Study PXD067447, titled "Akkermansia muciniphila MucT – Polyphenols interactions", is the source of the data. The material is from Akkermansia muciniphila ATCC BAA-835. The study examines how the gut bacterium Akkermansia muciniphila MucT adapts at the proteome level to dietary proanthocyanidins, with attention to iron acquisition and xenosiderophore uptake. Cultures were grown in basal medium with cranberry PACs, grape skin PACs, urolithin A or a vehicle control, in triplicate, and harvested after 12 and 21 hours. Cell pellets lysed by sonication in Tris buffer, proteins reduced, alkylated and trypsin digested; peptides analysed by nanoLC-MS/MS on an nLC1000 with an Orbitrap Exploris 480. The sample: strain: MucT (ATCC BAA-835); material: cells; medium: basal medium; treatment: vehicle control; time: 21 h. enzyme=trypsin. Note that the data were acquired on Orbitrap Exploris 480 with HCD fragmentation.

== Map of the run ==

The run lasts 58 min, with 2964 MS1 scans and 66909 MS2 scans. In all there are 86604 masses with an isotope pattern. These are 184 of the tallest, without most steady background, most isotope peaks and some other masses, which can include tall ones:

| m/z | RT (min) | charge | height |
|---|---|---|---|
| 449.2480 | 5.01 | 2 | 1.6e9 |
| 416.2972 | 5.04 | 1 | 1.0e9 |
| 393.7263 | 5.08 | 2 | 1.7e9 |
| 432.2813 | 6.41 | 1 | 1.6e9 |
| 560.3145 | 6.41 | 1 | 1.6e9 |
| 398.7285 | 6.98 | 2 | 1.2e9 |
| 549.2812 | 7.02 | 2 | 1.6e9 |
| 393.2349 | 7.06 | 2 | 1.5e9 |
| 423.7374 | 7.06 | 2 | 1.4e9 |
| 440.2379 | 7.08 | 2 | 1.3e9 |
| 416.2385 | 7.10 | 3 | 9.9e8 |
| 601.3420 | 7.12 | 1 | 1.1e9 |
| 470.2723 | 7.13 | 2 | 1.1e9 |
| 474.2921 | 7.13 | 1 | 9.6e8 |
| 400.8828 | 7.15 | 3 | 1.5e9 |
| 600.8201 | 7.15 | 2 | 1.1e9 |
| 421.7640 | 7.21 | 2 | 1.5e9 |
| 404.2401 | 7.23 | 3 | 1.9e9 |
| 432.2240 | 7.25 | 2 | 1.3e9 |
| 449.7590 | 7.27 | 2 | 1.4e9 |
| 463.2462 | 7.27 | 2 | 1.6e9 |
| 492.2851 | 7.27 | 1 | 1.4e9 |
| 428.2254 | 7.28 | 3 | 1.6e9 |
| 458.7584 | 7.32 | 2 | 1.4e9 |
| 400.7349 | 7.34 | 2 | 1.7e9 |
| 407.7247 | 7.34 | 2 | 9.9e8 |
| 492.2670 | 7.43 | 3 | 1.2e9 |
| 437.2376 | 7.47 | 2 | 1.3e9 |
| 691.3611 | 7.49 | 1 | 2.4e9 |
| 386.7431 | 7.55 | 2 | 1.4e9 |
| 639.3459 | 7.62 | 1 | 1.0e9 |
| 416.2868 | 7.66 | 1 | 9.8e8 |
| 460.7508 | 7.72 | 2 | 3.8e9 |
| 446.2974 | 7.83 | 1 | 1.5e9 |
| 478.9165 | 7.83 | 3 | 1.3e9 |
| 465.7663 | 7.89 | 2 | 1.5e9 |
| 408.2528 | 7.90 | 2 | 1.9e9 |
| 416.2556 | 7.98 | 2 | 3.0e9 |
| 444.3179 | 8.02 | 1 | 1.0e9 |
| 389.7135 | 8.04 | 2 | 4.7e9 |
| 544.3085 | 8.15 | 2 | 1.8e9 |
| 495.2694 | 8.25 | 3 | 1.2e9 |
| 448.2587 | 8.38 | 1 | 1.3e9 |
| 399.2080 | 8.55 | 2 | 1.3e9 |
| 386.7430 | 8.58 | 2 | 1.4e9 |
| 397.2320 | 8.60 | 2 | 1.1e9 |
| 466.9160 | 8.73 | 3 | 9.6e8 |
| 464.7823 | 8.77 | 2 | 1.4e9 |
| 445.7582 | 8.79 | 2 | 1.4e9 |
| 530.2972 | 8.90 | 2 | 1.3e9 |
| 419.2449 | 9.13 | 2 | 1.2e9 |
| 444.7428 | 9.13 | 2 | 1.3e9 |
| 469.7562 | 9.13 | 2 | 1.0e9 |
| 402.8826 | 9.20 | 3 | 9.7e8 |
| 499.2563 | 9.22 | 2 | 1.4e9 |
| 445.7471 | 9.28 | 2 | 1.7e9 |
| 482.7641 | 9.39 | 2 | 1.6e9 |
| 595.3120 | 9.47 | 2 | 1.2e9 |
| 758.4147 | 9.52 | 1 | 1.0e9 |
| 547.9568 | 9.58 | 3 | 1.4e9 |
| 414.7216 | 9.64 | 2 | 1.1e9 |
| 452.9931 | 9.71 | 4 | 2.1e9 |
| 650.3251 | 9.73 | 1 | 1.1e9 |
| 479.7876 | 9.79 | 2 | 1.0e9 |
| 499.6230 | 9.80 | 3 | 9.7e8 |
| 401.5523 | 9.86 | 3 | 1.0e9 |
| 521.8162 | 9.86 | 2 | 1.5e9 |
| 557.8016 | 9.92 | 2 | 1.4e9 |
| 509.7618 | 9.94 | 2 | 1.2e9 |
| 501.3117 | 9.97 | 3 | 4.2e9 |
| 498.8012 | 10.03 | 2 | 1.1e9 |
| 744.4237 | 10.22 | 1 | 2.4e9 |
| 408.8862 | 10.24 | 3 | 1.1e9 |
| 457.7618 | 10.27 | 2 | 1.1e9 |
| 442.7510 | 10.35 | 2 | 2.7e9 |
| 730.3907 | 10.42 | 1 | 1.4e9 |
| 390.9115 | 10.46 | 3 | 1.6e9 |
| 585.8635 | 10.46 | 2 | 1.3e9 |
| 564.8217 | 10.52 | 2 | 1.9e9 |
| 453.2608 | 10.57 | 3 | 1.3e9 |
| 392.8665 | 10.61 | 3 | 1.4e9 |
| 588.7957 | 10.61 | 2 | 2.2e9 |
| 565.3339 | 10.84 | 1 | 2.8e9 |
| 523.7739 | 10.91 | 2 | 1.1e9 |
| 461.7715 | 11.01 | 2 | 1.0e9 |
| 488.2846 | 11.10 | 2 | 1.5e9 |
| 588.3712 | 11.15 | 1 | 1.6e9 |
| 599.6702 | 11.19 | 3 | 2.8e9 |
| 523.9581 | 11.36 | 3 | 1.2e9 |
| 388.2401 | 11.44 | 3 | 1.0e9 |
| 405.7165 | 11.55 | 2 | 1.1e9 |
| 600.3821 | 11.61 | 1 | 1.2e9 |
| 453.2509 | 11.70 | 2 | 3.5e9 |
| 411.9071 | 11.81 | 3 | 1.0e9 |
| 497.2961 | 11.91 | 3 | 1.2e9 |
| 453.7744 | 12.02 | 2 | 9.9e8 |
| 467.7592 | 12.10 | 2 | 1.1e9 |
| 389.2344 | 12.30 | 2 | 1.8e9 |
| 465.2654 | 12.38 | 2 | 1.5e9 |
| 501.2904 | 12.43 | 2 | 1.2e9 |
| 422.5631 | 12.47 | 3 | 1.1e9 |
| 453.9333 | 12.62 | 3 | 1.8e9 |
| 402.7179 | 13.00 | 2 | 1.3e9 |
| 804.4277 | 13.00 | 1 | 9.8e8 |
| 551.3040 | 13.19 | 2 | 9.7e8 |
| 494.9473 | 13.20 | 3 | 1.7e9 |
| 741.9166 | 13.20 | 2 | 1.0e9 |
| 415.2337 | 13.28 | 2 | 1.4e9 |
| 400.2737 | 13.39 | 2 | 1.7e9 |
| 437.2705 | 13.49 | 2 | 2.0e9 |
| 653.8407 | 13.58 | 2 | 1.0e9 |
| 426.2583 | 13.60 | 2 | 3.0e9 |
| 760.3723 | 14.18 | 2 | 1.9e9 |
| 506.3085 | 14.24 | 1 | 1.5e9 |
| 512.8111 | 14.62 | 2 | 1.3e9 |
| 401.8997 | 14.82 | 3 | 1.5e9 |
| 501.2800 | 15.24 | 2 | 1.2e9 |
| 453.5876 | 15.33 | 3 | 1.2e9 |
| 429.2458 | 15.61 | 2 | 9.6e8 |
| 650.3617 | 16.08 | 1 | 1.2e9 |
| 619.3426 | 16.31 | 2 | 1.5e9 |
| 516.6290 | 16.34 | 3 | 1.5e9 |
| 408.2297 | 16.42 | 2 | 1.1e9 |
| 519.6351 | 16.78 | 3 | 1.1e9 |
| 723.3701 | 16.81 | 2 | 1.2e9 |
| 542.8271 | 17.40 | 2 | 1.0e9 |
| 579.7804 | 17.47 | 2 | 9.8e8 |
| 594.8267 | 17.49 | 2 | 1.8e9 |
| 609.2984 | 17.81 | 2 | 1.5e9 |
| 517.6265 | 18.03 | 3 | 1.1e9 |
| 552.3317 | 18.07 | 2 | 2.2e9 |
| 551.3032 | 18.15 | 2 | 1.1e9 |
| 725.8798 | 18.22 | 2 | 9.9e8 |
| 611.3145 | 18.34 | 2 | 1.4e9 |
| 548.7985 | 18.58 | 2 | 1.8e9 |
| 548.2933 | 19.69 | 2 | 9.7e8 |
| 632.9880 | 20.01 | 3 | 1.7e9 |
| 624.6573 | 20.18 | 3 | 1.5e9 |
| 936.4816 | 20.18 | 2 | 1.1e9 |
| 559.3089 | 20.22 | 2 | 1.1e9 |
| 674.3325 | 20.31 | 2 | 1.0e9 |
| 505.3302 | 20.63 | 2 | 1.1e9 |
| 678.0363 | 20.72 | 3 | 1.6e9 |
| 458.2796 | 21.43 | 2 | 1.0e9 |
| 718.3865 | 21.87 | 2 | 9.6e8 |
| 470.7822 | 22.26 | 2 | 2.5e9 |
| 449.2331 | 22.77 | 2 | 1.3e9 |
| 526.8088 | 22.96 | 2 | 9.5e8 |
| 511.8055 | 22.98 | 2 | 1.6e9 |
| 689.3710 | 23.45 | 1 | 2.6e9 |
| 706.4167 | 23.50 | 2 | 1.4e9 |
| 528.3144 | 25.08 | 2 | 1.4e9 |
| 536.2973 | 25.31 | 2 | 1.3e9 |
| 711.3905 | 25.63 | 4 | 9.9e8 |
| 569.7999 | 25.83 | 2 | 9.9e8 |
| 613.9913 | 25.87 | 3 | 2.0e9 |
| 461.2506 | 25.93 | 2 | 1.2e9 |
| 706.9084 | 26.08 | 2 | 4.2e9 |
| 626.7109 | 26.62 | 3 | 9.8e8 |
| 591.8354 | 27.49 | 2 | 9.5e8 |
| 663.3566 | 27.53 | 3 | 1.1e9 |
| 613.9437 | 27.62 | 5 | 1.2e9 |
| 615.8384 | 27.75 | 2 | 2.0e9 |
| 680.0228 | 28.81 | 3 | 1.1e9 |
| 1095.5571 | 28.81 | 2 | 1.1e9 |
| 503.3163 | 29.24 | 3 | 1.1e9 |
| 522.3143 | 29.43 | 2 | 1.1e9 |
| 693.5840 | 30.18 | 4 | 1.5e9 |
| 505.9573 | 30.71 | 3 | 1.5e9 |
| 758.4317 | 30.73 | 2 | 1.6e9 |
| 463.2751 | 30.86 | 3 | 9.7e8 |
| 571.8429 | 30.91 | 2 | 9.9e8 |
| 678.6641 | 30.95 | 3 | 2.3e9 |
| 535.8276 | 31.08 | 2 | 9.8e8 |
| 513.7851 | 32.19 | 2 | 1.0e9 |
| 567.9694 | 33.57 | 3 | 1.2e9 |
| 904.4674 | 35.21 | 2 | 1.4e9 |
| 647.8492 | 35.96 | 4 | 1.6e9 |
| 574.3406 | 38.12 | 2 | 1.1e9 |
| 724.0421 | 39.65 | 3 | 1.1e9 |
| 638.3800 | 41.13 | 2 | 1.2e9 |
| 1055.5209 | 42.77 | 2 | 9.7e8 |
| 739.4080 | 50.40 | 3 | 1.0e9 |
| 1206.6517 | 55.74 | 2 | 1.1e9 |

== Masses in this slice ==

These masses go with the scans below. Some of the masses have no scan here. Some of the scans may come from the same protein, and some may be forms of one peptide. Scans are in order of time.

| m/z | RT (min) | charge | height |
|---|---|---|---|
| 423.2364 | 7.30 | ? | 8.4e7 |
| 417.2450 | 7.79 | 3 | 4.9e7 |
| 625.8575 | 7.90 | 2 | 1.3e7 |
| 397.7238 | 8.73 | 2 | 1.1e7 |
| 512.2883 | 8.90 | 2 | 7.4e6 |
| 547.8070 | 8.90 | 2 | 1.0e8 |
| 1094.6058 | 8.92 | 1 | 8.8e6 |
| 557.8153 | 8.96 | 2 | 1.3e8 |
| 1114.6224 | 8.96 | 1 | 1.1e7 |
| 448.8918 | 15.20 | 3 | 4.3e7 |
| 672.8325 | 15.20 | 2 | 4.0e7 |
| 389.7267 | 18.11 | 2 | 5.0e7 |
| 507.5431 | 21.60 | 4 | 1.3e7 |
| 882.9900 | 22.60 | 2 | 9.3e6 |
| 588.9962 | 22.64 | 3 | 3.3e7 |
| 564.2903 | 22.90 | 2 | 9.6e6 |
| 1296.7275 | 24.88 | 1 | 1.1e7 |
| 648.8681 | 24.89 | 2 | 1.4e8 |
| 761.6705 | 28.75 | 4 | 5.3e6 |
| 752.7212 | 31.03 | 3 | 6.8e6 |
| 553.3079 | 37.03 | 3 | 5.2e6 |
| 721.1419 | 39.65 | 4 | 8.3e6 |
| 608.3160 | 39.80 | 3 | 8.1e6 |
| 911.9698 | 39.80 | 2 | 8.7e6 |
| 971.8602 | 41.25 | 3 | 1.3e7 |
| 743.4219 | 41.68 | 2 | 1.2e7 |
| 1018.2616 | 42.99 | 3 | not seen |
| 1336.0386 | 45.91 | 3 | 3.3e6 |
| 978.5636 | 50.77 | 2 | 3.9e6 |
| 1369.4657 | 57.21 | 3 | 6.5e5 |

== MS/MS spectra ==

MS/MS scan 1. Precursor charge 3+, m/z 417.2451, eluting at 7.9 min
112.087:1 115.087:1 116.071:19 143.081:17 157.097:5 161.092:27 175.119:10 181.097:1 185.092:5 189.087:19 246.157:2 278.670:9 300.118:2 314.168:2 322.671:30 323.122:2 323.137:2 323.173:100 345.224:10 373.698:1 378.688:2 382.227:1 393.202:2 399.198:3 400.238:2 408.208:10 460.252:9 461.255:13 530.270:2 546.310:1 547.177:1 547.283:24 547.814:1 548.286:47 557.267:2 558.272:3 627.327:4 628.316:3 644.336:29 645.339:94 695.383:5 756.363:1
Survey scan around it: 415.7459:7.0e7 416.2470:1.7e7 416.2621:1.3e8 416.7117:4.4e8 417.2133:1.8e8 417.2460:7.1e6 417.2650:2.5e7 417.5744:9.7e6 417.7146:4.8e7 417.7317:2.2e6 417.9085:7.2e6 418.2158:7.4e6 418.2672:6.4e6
Possible peptides:
1) AAIRPANGPARR, probability 0.35
Fragment matches: 143.081 = b2 | 175.119 = y1 | 460.252 = b10(2+) | 278.670 = y5(2+) | 246.157 = b5-H2O(2+) | 115.087 = a2 | 112.087 = imm. R-NH3

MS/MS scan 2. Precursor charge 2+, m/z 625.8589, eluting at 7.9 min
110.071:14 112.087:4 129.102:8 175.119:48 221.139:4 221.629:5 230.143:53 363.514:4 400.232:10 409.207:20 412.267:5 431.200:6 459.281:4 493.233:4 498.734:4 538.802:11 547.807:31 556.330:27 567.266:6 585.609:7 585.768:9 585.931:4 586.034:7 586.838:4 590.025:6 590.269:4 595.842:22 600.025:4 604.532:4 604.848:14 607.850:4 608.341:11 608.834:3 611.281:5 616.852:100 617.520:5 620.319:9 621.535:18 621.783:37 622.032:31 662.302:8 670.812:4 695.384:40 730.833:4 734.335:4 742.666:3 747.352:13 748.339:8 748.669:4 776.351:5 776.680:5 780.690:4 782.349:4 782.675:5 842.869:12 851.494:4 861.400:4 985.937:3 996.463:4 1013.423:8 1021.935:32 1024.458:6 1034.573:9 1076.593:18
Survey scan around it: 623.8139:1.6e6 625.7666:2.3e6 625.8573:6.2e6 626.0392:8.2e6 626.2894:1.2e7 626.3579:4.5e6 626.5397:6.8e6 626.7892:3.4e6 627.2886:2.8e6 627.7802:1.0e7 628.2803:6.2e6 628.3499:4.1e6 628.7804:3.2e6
Possible peptides:
1) AALRPADGPARR, probability 0.80
Fragment matches: 616.852 = precursor-H2O(2+) | 175.119 = y1 | 695.384 = b7 | 556.330 = y5 | 1076.593 = b11 | 538.802 = b11(2+) | 412.267 = b4 | 112.087 = imm. R-NH3
Probable co-eluting peptide: SGPPRHDNYHHDRDGWDQRR (4+, m/z 626.04): 459.281 = y3 | 747.352 = b7 | 861.400 = b8 | 1024.458 = b9

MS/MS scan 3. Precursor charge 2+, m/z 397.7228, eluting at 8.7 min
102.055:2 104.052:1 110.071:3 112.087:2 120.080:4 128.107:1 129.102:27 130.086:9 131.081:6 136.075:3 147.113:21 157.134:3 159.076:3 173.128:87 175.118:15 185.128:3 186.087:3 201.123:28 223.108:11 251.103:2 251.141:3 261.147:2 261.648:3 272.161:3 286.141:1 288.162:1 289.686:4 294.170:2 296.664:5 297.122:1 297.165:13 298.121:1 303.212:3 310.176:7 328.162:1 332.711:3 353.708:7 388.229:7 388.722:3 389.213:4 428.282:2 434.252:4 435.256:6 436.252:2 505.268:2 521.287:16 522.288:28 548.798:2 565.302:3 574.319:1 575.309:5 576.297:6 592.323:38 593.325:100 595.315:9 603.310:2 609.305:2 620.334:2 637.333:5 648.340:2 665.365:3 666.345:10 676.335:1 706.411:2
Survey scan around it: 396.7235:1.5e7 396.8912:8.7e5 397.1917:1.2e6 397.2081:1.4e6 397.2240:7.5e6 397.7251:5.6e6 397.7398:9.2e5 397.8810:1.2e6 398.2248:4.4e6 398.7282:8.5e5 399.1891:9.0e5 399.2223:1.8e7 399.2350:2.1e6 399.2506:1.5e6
Possible peptides:
1) KTGDFVK, probability 0.90
Fragment matches: 129.102 = y1-H2O | 147.113 = y1 | 666.345 = y6 | 130.086 = y1-NH3 | 120.080 = imm. F | 389.213 = precursor-NH3(2+) | 388.722 = precursor-H2O(2+) | 565.302 = y5 | 648.340 = b6

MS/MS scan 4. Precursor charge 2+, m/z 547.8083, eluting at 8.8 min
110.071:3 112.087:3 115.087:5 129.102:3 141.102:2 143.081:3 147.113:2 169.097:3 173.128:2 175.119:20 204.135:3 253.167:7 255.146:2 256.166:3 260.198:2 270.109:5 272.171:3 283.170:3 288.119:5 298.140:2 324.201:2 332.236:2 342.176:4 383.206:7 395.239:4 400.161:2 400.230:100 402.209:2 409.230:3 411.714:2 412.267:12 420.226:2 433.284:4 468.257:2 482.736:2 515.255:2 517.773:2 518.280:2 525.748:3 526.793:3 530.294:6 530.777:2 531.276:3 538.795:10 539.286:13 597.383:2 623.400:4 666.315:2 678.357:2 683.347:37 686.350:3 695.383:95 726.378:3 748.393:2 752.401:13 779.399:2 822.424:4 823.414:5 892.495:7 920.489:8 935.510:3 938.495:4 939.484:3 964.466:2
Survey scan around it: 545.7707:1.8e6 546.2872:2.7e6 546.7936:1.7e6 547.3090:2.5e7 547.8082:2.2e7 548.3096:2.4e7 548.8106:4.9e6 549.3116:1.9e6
Possible peptides:
1) AALRPADGPAR, probability 0.99
Fragment matches: 400.230 = y4 | 695.383 = b7 | 683.347 = y7 | 175.119 = y1 | 539.286 = precursor-NH3(2+) | 752.401 = b8 | 412.267 = b4 | 538.795 = precursor-H2O(2+) | 920.489 = b10 | 383.206 = y4-NH3 | 892.495 = a10 | 270.109 = internal DGP | 115.087 = a2 | 342.176 = y7(2+) | 822.424 = y8-NH3 | 395.239 = b4-NH3 | 112.087 = imm. R-NH3 | 935.510 = y9-NH3 | 169.097 = internal PA | 256.166 = b3 | 143.081 = b2 | 678.357 = b7-NH3 | 411.714 = y8-NH3(2+) | 141.102 = internal PA-CO | 515.255 = y5 | 468.257 = y9-NH3(2+) | 666.315 = y7-NH3 | 420.226 = y8(2+)

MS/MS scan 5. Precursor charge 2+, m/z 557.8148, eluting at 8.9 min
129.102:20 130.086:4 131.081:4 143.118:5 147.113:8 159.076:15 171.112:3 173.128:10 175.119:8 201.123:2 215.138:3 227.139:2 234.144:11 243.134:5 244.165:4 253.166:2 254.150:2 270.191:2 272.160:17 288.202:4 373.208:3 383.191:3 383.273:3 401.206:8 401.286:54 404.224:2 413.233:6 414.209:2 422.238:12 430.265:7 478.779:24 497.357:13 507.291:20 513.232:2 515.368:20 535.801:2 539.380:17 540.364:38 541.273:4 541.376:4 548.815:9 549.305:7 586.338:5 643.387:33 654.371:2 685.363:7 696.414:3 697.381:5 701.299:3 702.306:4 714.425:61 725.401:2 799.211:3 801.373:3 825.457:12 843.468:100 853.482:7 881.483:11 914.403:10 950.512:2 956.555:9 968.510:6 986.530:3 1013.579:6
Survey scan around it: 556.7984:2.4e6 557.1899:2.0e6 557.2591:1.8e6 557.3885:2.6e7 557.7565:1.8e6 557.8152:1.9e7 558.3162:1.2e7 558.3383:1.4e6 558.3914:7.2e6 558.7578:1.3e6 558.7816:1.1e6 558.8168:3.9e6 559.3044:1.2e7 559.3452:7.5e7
Possible peptides:
1) TGIEAGRPVSK, probability 0.99
Fragment matches: 843.468 = y8 | 714.425 = y7 | 643.387 = y6 | 478.779 = y9(2+) | 507.291 = y10(2+) | 129.102 = y1-H2O | 272.160 = b3 | 159.076 = b2 | 422.238 = y8(2+) | 825.457 = y8-H2O | 234.144 = y2 | 881.483 = b9 | 956.555 = y9 | 147.113 = y1 | 401.206 = b4 | 549.305 = precursor-NH3(2+) | 430.265 = y4 | 685.363 = b7 | 1013.579 = y10 | 968.510 = b10 | 143.118 = internal GI-CO | 243.134 = internal IE | 130.086 = y1-NH3 | 244.165 = a3 | 131.081 = a2 | 215.138 = internal IE-CO | 696.414 = y7-H2O | 383.191 = b4-H2O | 373.208 = a4 | 171.112 = internal GI | 414.209 = internal EAGR | 950.512 = b10-H2O | 254.150 = b3-H2O

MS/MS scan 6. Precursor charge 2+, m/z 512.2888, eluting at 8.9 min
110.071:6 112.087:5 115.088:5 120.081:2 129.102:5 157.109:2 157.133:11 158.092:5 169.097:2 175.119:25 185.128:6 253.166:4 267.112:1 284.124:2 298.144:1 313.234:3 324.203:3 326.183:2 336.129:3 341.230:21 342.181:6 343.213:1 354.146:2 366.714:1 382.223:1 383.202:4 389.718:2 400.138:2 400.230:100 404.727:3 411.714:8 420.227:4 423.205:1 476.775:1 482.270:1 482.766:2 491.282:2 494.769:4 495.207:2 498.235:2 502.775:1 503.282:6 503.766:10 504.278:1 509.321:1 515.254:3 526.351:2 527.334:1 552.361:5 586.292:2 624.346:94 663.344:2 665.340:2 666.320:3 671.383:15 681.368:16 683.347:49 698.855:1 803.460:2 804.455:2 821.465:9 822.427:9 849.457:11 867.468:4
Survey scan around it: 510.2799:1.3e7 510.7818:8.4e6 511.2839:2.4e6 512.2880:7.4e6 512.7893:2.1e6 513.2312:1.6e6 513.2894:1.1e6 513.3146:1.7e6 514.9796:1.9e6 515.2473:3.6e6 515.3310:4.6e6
Compared with scan 4, the neutral mass is about 71.04 Da lighter. The two peak together, so the shorter may have broken off the longer in the ion source. Recurring here: that scan's y1, y4, y5, y7, y7(2+) and y8(2+). Moved by the same mass: scan 4's b3 to 185.128 (b2 here), b4 to 341.230 (b3 here), b7 to 624.346 (b6 here), b8 to 681.368 (b7 here), b10 to 849.457 (b9 here).
Possible peptides:
1) ALRPADGPAR, probability 0.99
Fragment matches: 400.230 = y4 | 624.346 = b6 | 683.347 = y7 | 175.119 = y1 | 341.230 = b3 | 681.368 = b7 | 849.457 = b9 | 157.133 = a2 | 821.465 = a9 | 822.427 = y8-NH3 | 411.714 = y8-NH3(2+) | 185.128 = b2 | 342.181 = y7(2+) | 503.282 = precursor-H2O(2+) | 112.087 = imm. R-NH3 | 158.092 = y1-NH3 | 383.202 = y4-NH3 | 420.227 = y8(2+) | 313.234 = a3 | 324.203 = b3-NH3 | 666.320 = y7-NH3 | 515.254 = y5 | 326.183 = y3-NH3 | 157.109 = y1-H2O | 586.292 = y6 | 665.340 = y7-H2O | 284.124 = internal PAD | 169.097 = internal PA | 389.718 = b8(2+) | 498.235 = y5-NH3 | 476.775 = y9(2+) | 509.321 = b5 | 343.213 = y3

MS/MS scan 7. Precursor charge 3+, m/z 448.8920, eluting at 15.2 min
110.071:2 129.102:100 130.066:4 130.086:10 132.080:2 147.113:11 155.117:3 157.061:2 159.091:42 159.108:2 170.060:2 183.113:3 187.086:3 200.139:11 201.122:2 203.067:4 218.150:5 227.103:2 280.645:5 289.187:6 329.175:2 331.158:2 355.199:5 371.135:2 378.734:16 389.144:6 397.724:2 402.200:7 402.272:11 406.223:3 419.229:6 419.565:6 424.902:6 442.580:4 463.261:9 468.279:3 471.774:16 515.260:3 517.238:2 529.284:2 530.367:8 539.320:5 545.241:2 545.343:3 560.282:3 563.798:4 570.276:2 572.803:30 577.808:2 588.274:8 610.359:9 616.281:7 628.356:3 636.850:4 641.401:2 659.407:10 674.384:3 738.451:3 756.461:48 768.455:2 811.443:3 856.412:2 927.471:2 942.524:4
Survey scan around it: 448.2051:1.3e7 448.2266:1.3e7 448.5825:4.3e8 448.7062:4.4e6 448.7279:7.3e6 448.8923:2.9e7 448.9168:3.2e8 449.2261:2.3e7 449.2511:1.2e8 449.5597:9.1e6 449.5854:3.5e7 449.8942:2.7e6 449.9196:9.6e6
Possible peptides:
1) LSDSMHEGTVLR, probability 0.90
Fragment matches: 616.281 = y11(2+) | 183.113 = b2-H2O | 406.223 = y7(2+) | 674.384 = y6 | 545.343 = y5 | 811.443 = y7 | 515.260 = y9(2+) | 110.071 = imm. H | 201.122 = b2
Probable co-eluting peptide: AKSDWPEKLAAK (3+, m/z 448.58): 147.113 = y1 | 200.139 = b2 | 218.150 = y2 | 289.187 = y3 | 402.200 = b4 | 402.272 = y4 | 530.367 = y5 | 588.274 = b5 | 659.407 = y6 | 756.461 = y7

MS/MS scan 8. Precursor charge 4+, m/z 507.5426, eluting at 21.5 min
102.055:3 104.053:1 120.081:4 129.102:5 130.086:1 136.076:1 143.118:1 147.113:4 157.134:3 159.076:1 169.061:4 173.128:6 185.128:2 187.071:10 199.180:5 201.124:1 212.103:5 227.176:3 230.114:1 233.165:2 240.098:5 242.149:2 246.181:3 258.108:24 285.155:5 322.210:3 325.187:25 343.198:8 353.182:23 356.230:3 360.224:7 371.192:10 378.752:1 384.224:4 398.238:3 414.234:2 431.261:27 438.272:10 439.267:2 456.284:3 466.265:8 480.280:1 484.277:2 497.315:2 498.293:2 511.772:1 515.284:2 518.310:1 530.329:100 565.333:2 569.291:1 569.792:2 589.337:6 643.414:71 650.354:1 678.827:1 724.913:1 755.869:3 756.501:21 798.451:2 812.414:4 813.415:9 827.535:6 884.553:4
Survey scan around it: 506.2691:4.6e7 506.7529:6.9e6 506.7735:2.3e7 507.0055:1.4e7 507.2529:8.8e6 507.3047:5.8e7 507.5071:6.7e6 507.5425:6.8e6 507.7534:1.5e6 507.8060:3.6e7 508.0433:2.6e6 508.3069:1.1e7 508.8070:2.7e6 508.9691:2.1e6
Possible peptides:
1) LIGGRYSLFDYVVRAAVK, probability 0.90
Fragment matches: 643.414 = y6 | 129.102 = y1-H2O | 199.180 = a2 | 147.113 = y1 | 120.081 = imm. F | 246.181 = y2 | 322.210 = y6(2+) | 227.176 = b2 | 497.315 = b5 | 242.149 = internal AAV | 136.076 = imm. Y | 130.086 = y1-NH3 | 518.310 = internal YVVR
Probable co-eluting peptide: EGALIVANVK (2+, m/z 507.30): 187.071 = b2 | 258.108 = b3 | 360.224 = y3 | 371.192 = b4 | 431.261 = y4 | 484.277 = b5 | 530.329 = y5 | 827.535 = y8 | 884.553 = y9

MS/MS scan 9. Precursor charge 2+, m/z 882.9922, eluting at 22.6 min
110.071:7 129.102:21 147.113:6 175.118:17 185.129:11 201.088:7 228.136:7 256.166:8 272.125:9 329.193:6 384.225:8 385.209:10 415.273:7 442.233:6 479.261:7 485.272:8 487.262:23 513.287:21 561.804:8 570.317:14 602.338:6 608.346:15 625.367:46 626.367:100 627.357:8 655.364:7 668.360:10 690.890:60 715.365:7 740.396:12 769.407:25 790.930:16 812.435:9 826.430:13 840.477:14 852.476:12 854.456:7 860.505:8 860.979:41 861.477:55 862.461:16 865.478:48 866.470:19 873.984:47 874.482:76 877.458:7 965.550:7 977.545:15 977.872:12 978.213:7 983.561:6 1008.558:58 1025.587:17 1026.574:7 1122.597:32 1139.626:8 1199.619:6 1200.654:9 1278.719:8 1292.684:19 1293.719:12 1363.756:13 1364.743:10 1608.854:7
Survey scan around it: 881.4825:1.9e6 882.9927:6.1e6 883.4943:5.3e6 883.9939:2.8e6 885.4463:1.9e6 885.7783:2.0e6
Possible peptides:
1) LAAEAGLNPATLRGTGPR, probability 0.99
Fragment matches: 874.482 = precursor-NH3(2+) | 690.890 = y14(2+) | 1008.558 = y10-NH3 | 873.984 = precursor-H2O(2+) | 1122.597 = b12 | 487.262 = y5 | 513.287 = y10(2+) | 1025.587 = y10 | 175.118 = y1 | 790.930 = y16(2+) | 608.346 = b7-H2O | 840.477 = y8-NH3 | 570.317 = y11(2+) | 1363.756 = y14-NH3 | 740.396 = b8 | 185.129 = b2 | 385.209 = b4 | 272.125 = internal AAE | 1278.719 = b13 | 256.166 = b3 | 1139.626 = y11 | 561.804 = y11-NH3(2+) | 655.364 = y13(2+) | 201.088 = internal AE | 228.136 = internal LN | 329.193 = y3

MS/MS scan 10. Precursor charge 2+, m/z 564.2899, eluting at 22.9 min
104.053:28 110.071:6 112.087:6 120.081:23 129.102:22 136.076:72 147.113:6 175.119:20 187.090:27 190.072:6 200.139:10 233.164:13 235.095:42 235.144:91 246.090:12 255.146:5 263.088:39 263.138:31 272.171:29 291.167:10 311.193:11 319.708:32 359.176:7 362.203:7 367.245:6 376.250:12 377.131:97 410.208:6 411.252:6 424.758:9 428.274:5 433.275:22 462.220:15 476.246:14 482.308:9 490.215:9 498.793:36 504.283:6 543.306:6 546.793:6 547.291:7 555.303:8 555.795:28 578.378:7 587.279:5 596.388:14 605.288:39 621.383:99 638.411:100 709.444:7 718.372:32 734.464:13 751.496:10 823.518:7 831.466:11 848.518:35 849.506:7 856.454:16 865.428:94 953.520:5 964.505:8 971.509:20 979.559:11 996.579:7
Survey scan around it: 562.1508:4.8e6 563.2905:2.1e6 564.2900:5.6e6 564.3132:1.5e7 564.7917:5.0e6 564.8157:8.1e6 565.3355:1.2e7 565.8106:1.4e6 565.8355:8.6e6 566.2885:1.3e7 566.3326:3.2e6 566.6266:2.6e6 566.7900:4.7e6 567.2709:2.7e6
Possible peptides:
1) YVFIENASGK, probability 0.99
Fragment matches: 235.144 = a2 | 136.076 = imm. Y | 605.288 = y6 | 718.372 = y7 | 263.138 = b2 | 120.081 = imm. F | 129.102 = y1-H2O | 476.246 = y5 | 291.167 = y3 | 964.505 = y9 | 362.203 = y4 | 410.208 = b3 | 147.113 = y1 | 587.279 = y6-H2O
Probable co-eluting peptide: MMNLPIRPR (2+, m/z 564.31): 175.119 = y1 | 263.088 = b2 | 272.171 = y2 | 377.131 = b3 | 428.274 = y3 | 490.215 = b4 | 638.411 = y5 | 751.496 = y6 | 856.454 = b7 | 996.579 = y8

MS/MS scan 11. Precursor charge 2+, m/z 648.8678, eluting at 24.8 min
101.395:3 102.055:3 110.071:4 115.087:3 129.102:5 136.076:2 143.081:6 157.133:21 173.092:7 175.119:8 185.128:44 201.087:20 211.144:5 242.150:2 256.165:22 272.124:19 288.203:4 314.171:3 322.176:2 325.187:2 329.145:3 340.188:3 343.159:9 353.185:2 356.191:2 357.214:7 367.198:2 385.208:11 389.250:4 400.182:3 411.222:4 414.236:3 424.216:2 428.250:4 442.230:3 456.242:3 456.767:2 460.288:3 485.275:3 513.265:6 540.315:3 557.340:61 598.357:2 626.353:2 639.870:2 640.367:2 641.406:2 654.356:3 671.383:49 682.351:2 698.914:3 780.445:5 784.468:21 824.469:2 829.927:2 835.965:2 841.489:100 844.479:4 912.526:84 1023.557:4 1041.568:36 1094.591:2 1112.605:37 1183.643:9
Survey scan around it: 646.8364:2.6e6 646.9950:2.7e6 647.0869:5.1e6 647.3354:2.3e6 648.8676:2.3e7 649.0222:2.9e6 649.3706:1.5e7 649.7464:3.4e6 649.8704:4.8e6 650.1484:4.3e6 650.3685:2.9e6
Relative to scan 9, this peptide measures about 468.25 Da lighter. The peaks in common include that scan's b2, b3, b4 and y1. Moved by the same mass, divided by the ion's charge: scan 9's y10 to 557.340 (y5 here), y11 to 671.383 (y6 here), y14(2+) to 456.767 (y9(2+) here).
Possible peptides:
1) LAAEAGLNPATLR, probability 0.99
Fragment matches: 841.489 = y8 | 912.526 = y9 | 557.340 = y5 | 671.383 = y6 | 185.128 = b2 | 1112.605 = y11 | 1041.568 = y10 | 256.165 = b3 | 157.133 = a2 | 784.468 = y7 | 201.087 = internal AE | 272.124 = internal AAE | 385.208 = b4 | 343.159 = internal AAEA | 1183.643 = y12 | 175.119 = y1 | 173.092 = internal AT | 357.214 = a4 | 143.081 = internal AA | 513.265 = b6 | 389.250 = y3 | 1023.557 = y10-H2O | 428.250 = a5 | 288.203 = y2 | 540.315 = y5-NH3 | 654.356 = y6-NH3 | 115.087 = internal AA-CO | 102.055 = imm. E | 456.242 = b5 | 485.275 = a6 | 460.288 = y4 | 329.145 = internal AEAG | 356.191 = internal AGLN | 626.353 = b7 | 242.150 = internal AGL | 367.198 = b4-H2O | 598.357 = a7 | 325.187 = internal LNP | 1094.591 = y11-H2O | 456.767 = y9(2+) | 824.469 = y8-NH3

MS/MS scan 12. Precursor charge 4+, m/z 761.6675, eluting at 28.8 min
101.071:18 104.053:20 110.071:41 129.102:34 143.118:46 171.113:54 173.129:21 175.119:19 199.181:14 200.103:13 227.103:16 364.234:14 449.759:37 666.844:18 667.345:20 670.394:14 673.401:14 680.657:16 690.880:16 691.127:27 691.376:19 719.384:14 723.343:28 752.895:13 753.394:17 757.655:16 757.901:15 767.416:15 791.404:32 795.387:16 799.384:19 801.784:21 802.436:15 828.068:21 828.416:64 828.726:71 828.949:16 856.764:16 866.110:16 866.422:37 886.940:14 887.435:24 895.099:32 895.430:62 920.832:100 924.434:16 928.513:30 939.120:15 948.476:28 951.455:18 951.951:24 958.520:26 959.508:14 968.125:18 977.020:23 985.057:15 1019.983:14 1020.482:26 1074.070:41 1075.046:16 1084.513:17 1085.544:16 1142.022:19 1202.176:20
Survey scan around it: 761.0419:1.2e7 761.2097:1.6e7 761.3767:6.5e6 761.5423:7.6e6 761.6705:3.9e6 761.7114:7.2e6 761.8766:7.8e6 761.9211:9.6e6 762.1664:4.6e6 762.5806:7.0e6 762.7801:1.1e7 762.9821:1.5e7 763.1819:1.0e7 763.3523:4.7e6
Possible peptides:
1) AVLPEMPHSIISIGGTTPKTGIEAGRPVSK, probability 0.60
Fragment matches: 920.832 = y27(3+) | 171.113 = b2 | 143.118 = a2 | 110.071 = imm. H | 129.102 = y1-H2O | 928.513 = y19(2+) | 958.520 = y28(3+) | 801.784 = y24(3+) | 104.053 = imm. M | 1202.176 = y24(2+) | 802.436 = b16(2+) | 985.057 = y20(2+) | 670.394 = y13(2+)

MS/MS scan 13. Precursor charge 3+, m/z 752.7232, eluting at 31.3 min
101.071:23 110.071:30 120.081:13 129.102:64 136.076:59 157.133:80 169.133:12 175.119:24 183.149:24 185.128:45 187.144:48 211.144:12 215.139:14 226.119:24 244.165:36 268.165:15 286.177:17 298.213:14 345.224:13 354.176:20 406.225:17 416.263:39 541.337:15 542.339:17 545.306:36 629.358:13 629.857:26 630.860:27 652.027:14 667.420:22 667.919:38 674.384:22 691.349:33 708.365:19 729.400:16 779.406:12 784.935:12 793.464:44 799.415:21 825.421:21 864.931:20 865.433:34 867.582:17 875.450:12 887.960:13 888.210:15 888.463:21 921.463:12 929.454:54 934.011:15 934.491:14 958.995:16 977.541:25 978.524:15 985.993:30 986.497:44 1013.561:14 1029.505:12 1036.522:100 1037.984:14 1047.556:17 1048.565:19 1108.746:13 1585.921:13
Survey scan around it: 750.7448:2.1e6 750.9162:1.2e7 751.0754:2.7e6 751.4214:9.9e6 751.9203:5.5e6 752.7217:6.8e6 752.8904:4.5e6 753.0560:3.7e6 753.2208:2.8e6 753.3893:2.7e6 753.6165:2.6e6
Possible peptides:
1) AITIEMPRLSDSMHEGTVLR, probability 0.90
Fragment matches: 1036.522 = y18(2+) | 157.133 = a2 | 929.454 = y16(2+) | 185.128 = b2 | 986.497 = y17(2+) isotope | 865.433 = y15(2+) isotope | 691.349 = y18(3+) | 985.993 = y17(2+) | 110.071 = imm. H | 175.119 = y1 | 674.384 = y6 | 799.415 = y14(2+) | 864.931 = y15(2+) | 406.225 = y7(2+) | 286.177 = b3 | 268.165 = b3-H2O

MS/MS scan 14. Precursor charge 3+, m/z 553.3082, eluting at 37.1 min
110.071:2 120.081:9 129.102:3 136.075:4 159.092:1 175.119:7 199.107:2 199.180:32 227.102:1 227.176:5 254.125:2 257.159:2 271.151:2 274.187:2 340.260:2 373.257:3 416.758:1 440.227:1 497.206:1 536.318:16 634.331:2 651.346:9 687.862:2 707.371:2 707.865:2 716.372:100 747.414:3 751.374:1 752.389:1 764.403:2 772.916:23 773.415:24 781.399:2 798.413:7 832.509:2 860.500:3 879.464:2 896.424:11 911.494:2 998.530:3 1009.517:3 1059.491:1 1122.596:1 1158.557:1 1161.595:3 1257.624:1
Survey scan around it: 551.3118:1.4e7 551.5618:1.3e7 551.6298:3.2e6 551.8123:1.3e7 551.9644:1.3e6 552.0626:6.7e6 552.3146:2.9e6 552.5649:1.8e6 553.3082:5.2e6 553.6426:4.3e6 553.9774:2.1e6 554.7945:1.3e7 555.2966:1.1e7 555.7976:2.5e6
Possible peptides:
1) LIGGRYSLFDYVVR, probability 0.99
Fragment matches: 716.372 = y12(2+) | 199.180 = a2 | 773.415 = y13(2+) isotope | 772.916 = y13(2+) | 536.318 = y4 | 651.346 = y5 | 120.081 = imm. F | 175.119 = y1 | 798.413 = y6 | 227.176 = b2 | 136.075 = imm. Y | 860.500 = b8 | 747.414 = b7 | 373.257 = y3 | 1161.595 = y9 | 998.530 = y8 | 707.865 = y12-NH3(2+) | 257.159 = y2-NH3 | 707.371 = y12-H2O(2+) | 832.509 = a8 | 274.187 = y2 | 687.862 = y11(2+) | 271.151 = internal GGR | 764.403 = y13-NH3(2+) | 911.494 = y7 | 1122.596 = b10

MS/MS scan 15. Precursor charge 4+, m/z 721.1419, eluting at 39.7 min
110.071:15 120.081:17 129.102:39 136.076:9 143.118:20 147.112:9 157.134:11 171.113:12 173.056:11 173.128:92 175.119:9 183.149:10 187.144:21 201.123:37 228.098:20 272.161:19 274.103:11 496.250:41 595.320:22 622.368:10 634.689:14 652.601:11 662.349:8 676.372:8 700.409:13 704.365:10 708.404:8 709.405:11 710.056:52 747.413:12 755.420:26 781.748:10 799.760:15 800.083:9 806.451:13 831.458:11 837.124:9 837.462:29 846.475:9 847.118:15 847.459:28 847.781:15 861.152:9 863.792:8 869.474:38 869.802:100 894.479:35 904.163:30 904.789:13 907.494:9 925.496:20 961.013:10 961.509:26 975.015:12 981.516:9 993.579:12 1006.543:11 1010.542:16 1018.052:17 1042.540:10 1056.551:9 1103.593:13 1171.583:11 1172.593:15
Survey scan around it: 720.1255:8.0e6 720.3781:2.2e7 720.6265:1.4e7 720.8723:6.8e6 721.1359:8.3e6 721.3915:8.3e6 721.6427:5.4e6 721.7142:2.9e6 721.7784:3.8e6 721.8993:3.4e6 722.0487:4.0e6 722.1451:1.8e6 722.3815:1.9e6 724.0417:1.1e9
Possible peptides:
1) SLAAPVHWAVGMFDGVHLGHAGVIAAAVK, probability 0.90
Fragment matches: 173.128 = a2 | 129.102 = y1-H2O | 201.123 = b2 | 894.479 = y27(3+) | 847.459 = y25(3+) isotope | 925.496 = y19(2+) | 272.161 = b3 | 120.081 = imm. F | 1010.542 = y21(2+) | 847.118 = y25(3+) | 110.071 = imm. H | 1103.593 = y22(2+) | 700.409 = y15(2+) | 975.015 = y20(2+) | 993.579 = y11 | 831.458 = y17(2+) | 781.748 = y23(3+) | 622.368 = y13(2+) | 147.112 = y1 | 676.372 = b7
Probable co-eluting peptide: DGTPLTARDLFYTKKEFADLVSYAR (4+, m/z 720.13): 173.056 = b2 | 175.119 = y1 | 274.103 = b3 | 496.250 = y4 | 595.320 = y5 | 708.404 = y6

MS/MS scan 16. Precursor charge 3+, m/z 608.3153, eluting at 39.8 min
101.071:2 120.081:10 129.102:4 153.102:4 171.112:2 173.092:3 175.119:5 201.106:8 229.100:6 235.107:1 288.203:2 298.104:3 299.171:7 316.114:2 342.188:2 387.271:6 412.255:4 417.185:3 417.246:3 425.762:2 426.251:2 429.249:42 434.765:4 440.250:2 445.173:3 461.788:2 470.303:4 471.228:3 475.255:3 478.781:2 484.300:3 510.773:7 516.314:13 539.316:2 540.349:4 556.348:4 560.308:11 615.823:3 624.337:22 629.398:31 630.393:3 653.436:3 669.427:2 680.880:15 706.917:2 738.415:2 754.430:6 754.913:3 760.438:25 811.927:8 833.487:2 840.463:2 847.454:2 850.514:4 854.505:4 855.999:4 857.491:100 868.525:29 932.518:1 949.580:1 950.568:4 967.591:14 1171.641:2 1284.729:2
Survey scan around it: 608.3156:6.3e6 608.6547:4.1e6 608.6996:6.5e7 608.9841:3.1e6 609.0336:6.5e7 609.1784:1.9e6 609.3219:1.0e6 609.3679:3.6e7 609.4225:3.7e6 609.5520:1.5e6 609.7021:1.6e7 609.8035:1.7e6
Possible peptides:
1) EADFLQVAGMLGRPYR, probability 0.99
Fragment matches: 624.337 = y11(2+) | 680.880 = y12(2+) | 560.308 = y10(2+) | 120.081 = imm. F | 811.927 = y14(2+) | 510.773 = y9(2+) | 175.119 = y1 | 615.823 = y11-NH3(2+) | 445.173 = b4-H2O | 475.255 = y8(2+) | 173.092 = a2 | 298.104 = b3-H2O | 316.114 = b3 | 101.071 = imm. Q
Probable co-eluting peptide: IGQLKLTNVPMLEVLR (3+, m/z 608.70): 171.112 = b2 | 288.203 = y2 | 299.171 = b3 | 387.271 = y3 | 412.255 = b4 | 516.314 = y4 | 540.349 = b5 | 629.398 = y5 | 653.436 = b6 | 760.438 = y6 | 857.491 = y7 | 868.525 = b8 | 967.591 = b9 | 1284.729 = y11

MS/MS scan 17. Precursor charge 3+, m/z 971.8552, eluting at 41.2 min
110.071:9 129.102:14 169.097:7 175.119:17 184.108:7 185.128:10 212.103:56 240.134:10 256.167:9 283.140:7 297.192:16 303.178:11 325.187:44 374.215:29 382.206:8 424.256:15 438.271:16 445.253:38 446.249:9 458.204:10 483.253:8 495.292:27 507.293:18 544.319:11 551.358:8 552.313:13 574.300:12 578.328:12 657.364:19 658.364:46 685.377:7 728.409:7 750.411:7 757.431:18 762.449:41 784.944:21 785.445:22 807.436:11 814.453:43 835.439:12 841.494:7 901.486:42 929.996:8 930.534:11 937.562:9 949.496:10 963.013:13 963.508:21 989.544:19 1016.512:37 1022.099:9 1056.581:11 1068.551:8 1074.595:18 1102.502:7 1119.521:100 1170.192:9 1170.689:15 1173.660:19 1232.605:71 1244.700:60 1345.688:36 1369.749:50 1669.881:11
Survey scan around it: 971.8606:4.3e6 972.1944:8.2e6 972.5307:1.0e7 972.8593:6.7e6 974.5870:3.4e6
Possible peptides:
1) LAAPAAGPLPAGSVAPNILLCDSGVNVAAQR, probability 0.99
Fragment matches: 1119.521 = y11 | 1232.605 = y12 | 1244.700 = b15 | 212.103 = internal PN | 658.364 = y6 | 325.187 = internal PNI | 814.453 = y8 | 901.486 = y9 | 762.449 = b9 | 445.253 = y4 | 1016.512 = y10 | 1345.688 = y13 | 374.215 = y3 | 495.292 = b6 | 1173.660 = b14 | 757.431 = y7 | 1074.595 = b13 | 507.293 = internal PAAGPL | 175.119 = y1 | 438.271 = internal PNIL | 424.256 = b5 | 552.313 = b7 | 835.439 = y16(2+) | 1056.581 = b13-H2O | 303.178 = y2 | 1669.881 = y16 | 930.534 = b11 | 544.319 = y5 | 240.134 = internal AAP | 185.128 = b2 | 256.167 = b3 | 483.253 = internal PAGSVA | 551.358 = internal PNILL | 382.206 = internal VAPN | 283.140 = internal APN | 841.494 = b10-H2O | 1102.502 = y11-NH3 | 169.097 = internal AP | 184.108 = internal PN-CO

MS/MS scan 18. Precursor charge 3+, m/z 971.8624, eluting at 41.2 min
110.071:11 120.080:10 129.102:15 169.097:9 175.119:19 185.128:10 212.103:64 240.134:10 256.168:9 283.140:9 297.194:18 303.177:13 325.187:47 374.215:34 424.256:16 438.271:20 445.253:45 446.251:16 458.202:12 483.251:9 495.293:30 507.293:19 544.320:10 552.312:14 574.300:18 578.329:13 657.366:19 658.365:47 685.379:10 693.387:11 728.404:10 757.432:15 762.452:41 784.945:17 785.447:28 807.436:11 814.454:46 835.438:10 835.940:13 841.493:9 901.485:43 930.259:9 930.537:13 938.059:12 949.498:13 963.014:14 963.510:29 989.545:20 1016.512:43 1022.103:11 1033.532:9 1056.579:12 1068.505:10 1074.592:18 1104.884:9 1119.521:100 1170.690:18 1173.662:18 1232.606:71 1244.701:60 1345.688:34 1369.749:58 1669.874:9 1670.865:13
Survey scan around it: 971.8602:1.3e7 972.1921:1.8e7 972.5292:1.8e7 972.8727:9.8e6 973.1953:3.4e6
Same precursor as scan 17 and at about the same time. The peaks in common include scan 17's y8, y9, y10, y11, y12, y13, y16 and y16(2+).
Possible peptides:
1) LAAPAAGPLPAGSVAPNILLCDSGVNVAAQR, probability 0.99
Fragment matches: 1119.521 = y11 | 1232.606 = y12 | 212.103 = internal PN | 1244.701 = b15 | 325.187 = internal PNI | 658.365 = y6 | 814.454 = y8 | 445.253 = y4 | 1016.512 = y10 | 901.485 = y9 | 762.452 = b9 | 374.215 = y3 | 1345.688 = y13 | 495.293 = b6 | 438.271 = internal PNIL | 175.119 = y1 | 507.293 = internal PAAGPL | 1173.662 = b14 | 1074.592 = b13 | 424.256 = b5 | 757.432 = y7 | 552.312 = b7 | 835.940 = y16(2+) isotope | 1670.865 = y16 isotope | 303.177 = y2 | 930.537 = b11 | 1056.579 = b13-H2O | 185.128 = b2 | 240.134 = internal AAP | 835.438 = y16(2+) | 544.320 = y5 | 256.168 = b3 | 283.140 = internal APN | 1669.874 = y16 | 169.097 = internal AP | 841.493 = b10-H2O

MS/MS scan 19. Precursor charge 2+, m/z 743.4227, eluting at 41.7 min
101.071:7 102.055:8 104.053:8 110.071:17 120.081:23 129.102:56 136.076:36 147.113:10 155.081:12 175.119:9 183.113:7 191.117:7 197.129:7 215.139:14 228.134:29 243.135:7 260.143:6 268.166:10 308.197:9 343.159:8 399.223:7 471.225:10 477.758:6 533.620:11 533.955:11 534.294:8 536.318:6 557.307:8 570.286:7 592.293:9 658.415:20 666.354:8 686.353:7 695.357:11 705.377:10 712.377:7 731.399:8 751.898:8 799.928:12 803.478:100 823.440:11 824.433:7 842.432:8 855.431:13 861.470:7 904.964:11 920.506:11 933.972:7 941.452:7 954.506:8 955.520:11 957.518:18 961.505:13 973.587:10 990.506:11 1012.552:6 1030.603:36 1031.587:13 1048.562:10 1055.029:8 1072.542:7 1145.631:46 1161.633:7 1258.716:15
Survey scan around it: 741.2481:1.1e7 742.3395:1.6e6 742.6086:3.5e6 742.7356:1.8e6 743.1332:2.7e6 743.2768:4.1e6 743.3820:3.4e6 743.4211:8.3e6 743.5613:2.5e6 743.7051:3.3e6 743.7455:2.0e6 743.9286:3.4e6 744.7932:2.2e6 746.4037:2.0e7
Possible peptides:
1) GAVLDGGIPAVLTFR, probability 0.99
Fragment matches: 803.478 = y7 | 1145.631 = y11 | 1030.603 = y10 | 228.134 = b3 | 120.081 = imm. F | 1258.716 = y12 | 268.166 = internal GIP | 973.587 = y9 | 175.119 = y1 | 343.159 = internal LDGG | 399.223 = internal AVLD | 570.286 = b7 | 101.071 = a2 | 536.318 = y4

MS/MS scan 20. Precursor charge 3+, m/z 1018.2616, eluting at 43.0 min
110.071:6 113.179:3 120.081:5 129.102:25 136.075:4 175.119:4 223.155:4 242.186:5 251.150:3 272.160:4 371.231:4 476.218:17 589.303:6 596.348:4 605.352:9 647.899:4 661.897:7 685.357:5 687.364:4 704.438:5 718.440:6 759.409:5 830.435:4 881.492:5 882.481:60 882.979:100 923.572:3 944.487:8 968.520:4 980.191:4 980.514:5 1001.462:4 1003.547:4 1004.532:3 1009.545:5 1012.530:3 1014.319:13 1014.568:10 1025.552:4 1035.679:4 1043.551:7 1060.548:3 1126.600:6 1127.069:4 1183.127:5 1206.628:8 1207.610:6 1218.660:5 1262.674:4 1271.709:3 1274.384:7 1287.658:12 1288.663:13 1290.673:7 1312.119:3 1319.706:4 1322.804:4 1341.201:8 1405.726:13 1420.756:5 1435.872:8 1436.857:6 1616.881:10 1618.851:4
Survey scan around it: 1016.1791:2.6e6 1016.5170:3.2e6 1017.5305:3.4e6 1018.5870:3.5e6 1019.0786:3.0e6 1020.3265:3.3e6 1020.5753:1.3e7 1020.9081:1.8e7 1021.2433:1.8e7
Possible peptides:
1) TGIEAGRPVSKLILPVTLYVNAGILPECK via the M+1 peak, probability 0.90
Fragment matches: 129.102 = y1-H2O | 476.218 = y4 | 1616.881 = y15 | 605.352 = b12(2+) | 1206.628 = y11 | 944.487 = y9 | 1435.872 = b14 | 661.897 = b13(2+) | 1043.551 = y10 | 718.440 = b14(2+) | 589.303 = y5 | 685.357 = b7 | 759.409 = y7 | 1420.756 = y13 | 881.492 = b9 | 596.348 = b12-H2O(2+) | 968.520 = b10 | 1319.706 = y12 | 1025.552 = y10-H2O | 830.435 = y8 | 136.075 = imm. Y | 272.160 = b3 | 1322.804 = b13 | 923.572 = b18(2+)

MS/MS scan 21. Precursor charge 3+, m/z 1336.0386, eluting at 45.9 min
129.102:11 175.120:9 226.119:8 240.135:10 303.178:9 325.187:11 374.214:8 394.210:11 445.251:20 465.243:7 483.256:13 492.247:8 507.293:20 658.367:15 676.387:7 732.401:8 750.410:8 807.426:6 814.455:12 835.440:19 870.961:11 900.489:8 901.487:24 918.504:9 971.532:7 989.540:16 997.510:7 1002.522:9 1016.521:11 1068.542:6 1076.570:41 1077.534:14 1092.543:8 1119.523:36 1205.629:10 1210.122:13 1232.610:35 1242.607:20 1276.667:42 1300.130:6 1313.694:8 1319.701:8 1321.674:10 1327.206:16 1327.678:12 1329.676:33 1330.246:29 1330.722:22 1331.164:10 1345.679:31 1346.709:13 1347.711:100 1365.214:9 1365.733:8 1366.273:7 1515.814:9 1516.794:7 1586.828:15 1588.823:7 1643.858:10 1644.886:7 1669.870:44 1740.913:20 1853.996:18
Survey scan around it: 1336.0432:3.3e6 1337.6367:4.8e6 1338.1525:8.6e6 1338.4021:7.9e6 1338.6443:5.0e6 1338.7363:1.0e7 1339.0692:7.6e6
Possible peptides:
1) TIYNIAMERLAAPAAGPLPAGSVAPNILLCDSGVNVAAQR via the M+1 peak, probability 0.99
Fragment matches: 1347.711 = b12 | 1669.870 = y16 | 1276.667 = b11 | 1076.570 = y22(2+) | 1119.523 = y11 | 1232.610 = y12 | 1345.679 = y13 | 901.487 = y9 | 1330.722 = b27(2+) | 445.251 = y4 | 1740.913 = b17 | 507.293 = internal PAAGPL | 835.440 = y16(2+) | 1853.996 = b18 | 658.367 = y6 | 1586.828 = b15 | 483.256 = internal PAGSVA | 1210.122 = y25(2+) | 814.455 = y8 | 1327.678 = y13-H2O | 1016.521 = y10 | 394.210 = internal PAAGP | 325.187 = internal PNI | 870.961 = b17(2+) | 1205.629 = b10 | 1643.858 = b16 | 240.135 = internal AAP | 175.120 = y1 | 1365.214 = y29(2+) | 303.178 = y2 | 1515.814 = b14 | 918.504 = b18-H2O(2+) | 1092.543 = b9 | 374.214 = y3 | 226.119 = internal AGP | 492.247 = b4

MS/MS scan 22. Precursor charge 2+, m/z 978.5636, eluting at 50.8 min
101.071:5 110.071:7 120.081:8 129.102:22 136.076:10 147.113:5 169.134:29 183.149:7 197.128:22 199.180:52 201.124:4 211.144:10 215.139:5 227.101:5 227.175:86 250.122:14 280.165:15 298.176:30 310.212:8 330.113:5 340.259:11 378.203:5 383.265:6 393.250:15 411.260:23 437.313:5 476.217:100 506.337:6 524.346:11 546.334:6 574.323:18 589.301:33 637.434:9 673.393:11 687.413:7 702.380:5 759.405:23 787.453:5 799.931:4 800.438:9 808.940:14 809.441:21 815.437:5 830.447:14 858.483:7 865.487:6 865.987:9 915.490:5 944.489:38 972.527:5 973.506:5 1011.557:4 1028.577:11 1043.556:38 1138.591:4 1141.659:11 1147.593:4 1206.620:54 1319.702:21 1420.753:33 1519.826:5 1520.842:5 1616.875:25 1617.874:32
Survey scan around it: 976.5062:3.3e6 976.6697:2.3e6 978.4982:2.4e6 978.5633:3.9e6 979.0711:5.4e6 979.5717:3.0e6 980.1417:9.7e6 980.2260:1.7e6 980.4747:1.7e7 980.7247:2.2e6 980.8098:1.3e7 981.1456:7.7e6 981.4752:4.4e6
Possible peptides:
1) LILPVTLYVNAGILPECK, probability 0.99
Fragment matches: 476.217 = y4 | 227.175 = b2 | 1206.620 = y11 | 199.180 = a2 | 1043.556 = y10 | 944.489 = y9 | 589.301 = y5 | 1420.753 = y13 | 1617.874 = y15 isotope | 298.176 = internal PVT | 169.134 = internal PV-CO | 1616.875 = y15 | 411.260 = internal LPVT | 759.405 = y7 | 197.128 = internal PV | 129.102 = y1-H2O | 809.441 = y15(2+) isotope | 1319.702 = y12 | 574.323 = internal PVTLY | 280.165 = internal PVT-H2O | 830.447 = y8 | 250.122 = y2 | 808.940 = y15(2+) | 340.259 = b3 | 673.393 = internal PVTLYV | 211.144 = internal LP | 136.076 = imm. Y | 637.434 = b6 | 865.987 = y16(2+) isotope | 310.212 = internal LPV | 183.149 = internal LP-CO | 865.487 = y16(2+) | 147.113 = y1 | 1520.842 = y14 isotope | 227.101 = internal PE | 378.203 = internal TLY | 702.380 = y6 | 330.113 = internal PEC | 215.139 = internal TL | 1519.826 = y14 | 437.313 = b4 | 799.931 = y15-H2O(2+) | 201.124 = internal VT

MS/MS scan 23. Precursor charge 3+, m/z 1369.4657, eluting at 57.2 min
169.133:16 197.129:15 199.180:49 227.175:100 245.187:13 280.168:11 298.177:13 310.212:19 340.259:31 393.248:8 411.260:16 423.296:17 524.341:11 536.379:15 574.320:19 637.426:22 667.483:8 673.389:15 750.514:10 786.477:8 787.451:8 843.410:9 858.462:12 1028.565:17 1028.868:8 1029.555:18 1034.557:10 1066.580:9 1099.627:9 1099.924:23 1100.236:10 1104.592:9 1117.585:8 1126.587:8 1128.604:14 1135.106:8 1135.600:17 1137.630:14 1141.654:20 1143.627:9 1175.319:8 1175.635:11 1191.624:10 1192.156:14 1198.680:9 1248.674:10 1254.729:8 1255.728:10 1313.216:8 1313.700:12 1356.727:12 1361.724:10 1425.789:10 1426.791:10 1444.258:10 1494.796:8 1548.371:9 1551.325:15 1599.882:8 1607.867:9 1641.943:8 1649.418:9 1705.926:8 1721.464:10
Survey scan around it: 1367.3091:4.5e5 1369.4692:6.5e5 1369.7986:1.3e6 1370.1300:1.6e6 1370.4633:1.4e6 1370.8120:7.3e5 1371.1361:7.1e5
Relative to scan 22, this peptide measures about 2150.26 Da heavier. Shared peaks include that scan's b2, b3 and b6.
Possible peptides:
1) LILPVTLYVNAGILPECKASNIAAEFKTLLENPVLLLL, probability 0.60
Fragment matches: 227.175 = b2 | 199.180 = a2 | 340.259 = b3 | 637.426 = b6 | 310.212 = internal LPV | 574.320 = internal PVTLY | 423.296 = internal ILPV | 411.260 = internal LPVT | 673.389 = internal PVTLYV | 536.379 = b5 | 1192.156 = y22-NH3(2+) | 298.177 = internal PVT | 245.187 = y2 | 750.514 = b7 | 1255.728 = b12 isotope | 1426.791 = y26(2+) | 1254.729 = b12 | 667.483 = y6

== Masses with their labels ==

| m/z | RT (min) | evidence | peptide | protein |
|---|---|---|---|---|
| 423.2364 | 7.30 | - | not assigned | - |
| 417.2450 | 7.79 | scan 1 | AAIRPANGPARR (only a guess) | a variant or close relative of Biotin/lipoyl attachment domain-containing protein (B2UQP4), if the peptide is right |
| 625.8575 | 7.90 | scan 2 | AALRPADGPARR (uncertain) | Biotin/lipoyl attachment domain-containing protein (B2UQP4), if the peptide is right |
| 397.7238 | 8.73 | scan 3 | KTGDFVK | Biotin/lipoyl attachment domain-containing protein (B2UQP4) |
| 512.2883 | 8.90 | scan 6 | ALRPADGPAR | Biotin/lipoyl attachment domain-containing protein (B2UQP4) |
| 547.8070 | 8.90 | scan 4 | AALRPADGPAR | Biotin/lipoyl attachment domain-containing protein (B2UQP4) |
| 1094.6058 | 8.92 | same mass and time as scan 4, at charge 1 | AALRPADGPAR | Biotin/lipoyl attachment domain-containing protein (B2UQP4) |
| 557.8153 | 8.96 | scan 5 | TGIEAGRPVSK | Biotin/lipoyl attachment domain-containing protein (B2UQP4) |
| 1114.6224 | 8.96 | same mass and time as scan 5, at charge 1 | TGIEAGRPVSK | Biotin/lipoyl attachment domain-containing protein (B2UQP4) |
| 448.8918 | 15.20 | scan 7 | LSDSMHEGTVLR | Biotin/lipoyl attachment domain-containing protein (B2UQP4) |
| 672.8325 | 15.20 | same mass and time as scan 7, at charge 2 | LSDSMHEGTVLR | Biotin/lipoyl attachment domain-containing protein (B2UQP4) |
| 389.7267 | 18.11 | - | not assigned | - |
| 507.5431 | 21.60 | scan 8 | LIGGRYSLFDYVVRAAVK | Biotin/lipoyl attachment domain-containing protein (B2UQP4) |
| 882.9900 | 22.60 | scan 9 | LAAEAGLNPATLRGTGPR | Biotin/lipoyl attachment domain-containing protein (B2UQP4) |
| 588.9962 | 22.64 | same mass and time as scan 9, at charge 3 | LAAEAGLNPATLRGTGPR | Biotin/lipoyl attachment domain-containing protein (B2UQP4) |
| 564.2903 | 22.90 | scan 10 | YVFIENASGK | Biotin/lipoyl attachment domain-containing protein (B2UQP4) |
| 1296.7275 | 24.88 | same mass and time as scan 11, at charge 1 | LAAEAGLNPATLR | Biotin/lipoyl attachment domain-containing protein (B2UQP4) |
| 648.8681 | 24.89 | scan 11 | LAAEAGLNPATLR | Biotin/lipoyl attachment domain-containing protein (B2UQP4) |
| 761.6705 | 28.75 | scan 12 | AVLPEMPHSIISIGGTTPKTGIEAGRPVSK (uncertain) | Biotin/lipoyl attachment domain-containing protein (B2UQP4), if the peptide is right |
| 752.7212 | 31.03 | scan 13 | AITIEMPRLSDSMHEGTVLR | Biotin/lipoyl attachment domain-containing protein (B2UQP4) |
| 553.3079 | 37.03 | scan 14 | LIGGRYSLFDYVVR | Biotin/lipoyl attachment domain-containing protein (B2UQP4) |
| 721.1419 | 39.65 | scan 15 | SLAAPVHWAVGMFDGVHLGHAGVIAAAVK | Riboflavin biosynthesis protein (B2UQ49) |
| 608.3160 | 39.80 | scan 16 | EADFLQVAGMLGRPYR | Riboflavin biosynthesis protein (B2UQ49) |
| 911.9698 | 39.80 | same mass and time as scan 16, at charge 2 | EADFLQVAGMLGRPYR | Riboflavin biosynthesis protein (B2UQ49) |
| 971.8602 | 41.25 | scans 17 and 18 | LAAPAAGPLPAGSVAPNILLCDSGVNVAAQR | Biotin/lipoyl attachment domain-containing protein (B2UQP4) |
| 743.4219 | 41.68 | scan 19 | GAVLDGGIPAVLTFR | Riboflavin biosynthesis protein (B2UQ49) |
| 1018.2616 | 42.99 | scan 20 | TGIEAGRPVSKLILPVTLYVNAGILPECK via the M+1 peak | Biotin/lipoyl attachment domain-containing protein (B2UQP4) |
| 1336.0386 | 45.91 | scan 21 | TIYNIAMERLAAPAAGPLPAGSVAPNILLCDSGVNVAAQR via the M+1 peak | Biotin/lipoyl attachment domain-containing protein (B2UQP4) |
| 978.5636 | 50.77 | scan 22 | LILPVTLYVNAGILPECK | Biotin/lipoyl attachment domain-containing protein (B2UQP4) |
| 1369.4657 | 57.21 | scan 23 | LILPVTLYVNAGILPECKASNIAAEFKTLLENPVLLLL (uncertain) | Biotin/lipoyl attachment domain-containing protein (B2UQP4), if the peptide is right |

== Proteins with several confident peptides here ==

- Scans 3, 4, 5, 6, 7, 8, 9, 10, 11, 13, 14, 17, 18, 20, 21 and 22: 15 peptides of Biotin/lipoyl attachment domain-containing protein (Amuc_0947, B2UQP4). These scans cover residues 2-21, 25-31, 102-119, 129-139, 185-202, 229-278 and 298-326 of its 346 residues. Scans 1, 2, 12 and 23 may belong here too.
- Scans 15, 16 and 19: 3 peptides of Riboflavin biosynthesis protein (Amuc_0748, B2UQ49). These scans cover residues 12-55 and 174-189 of its 311 residues.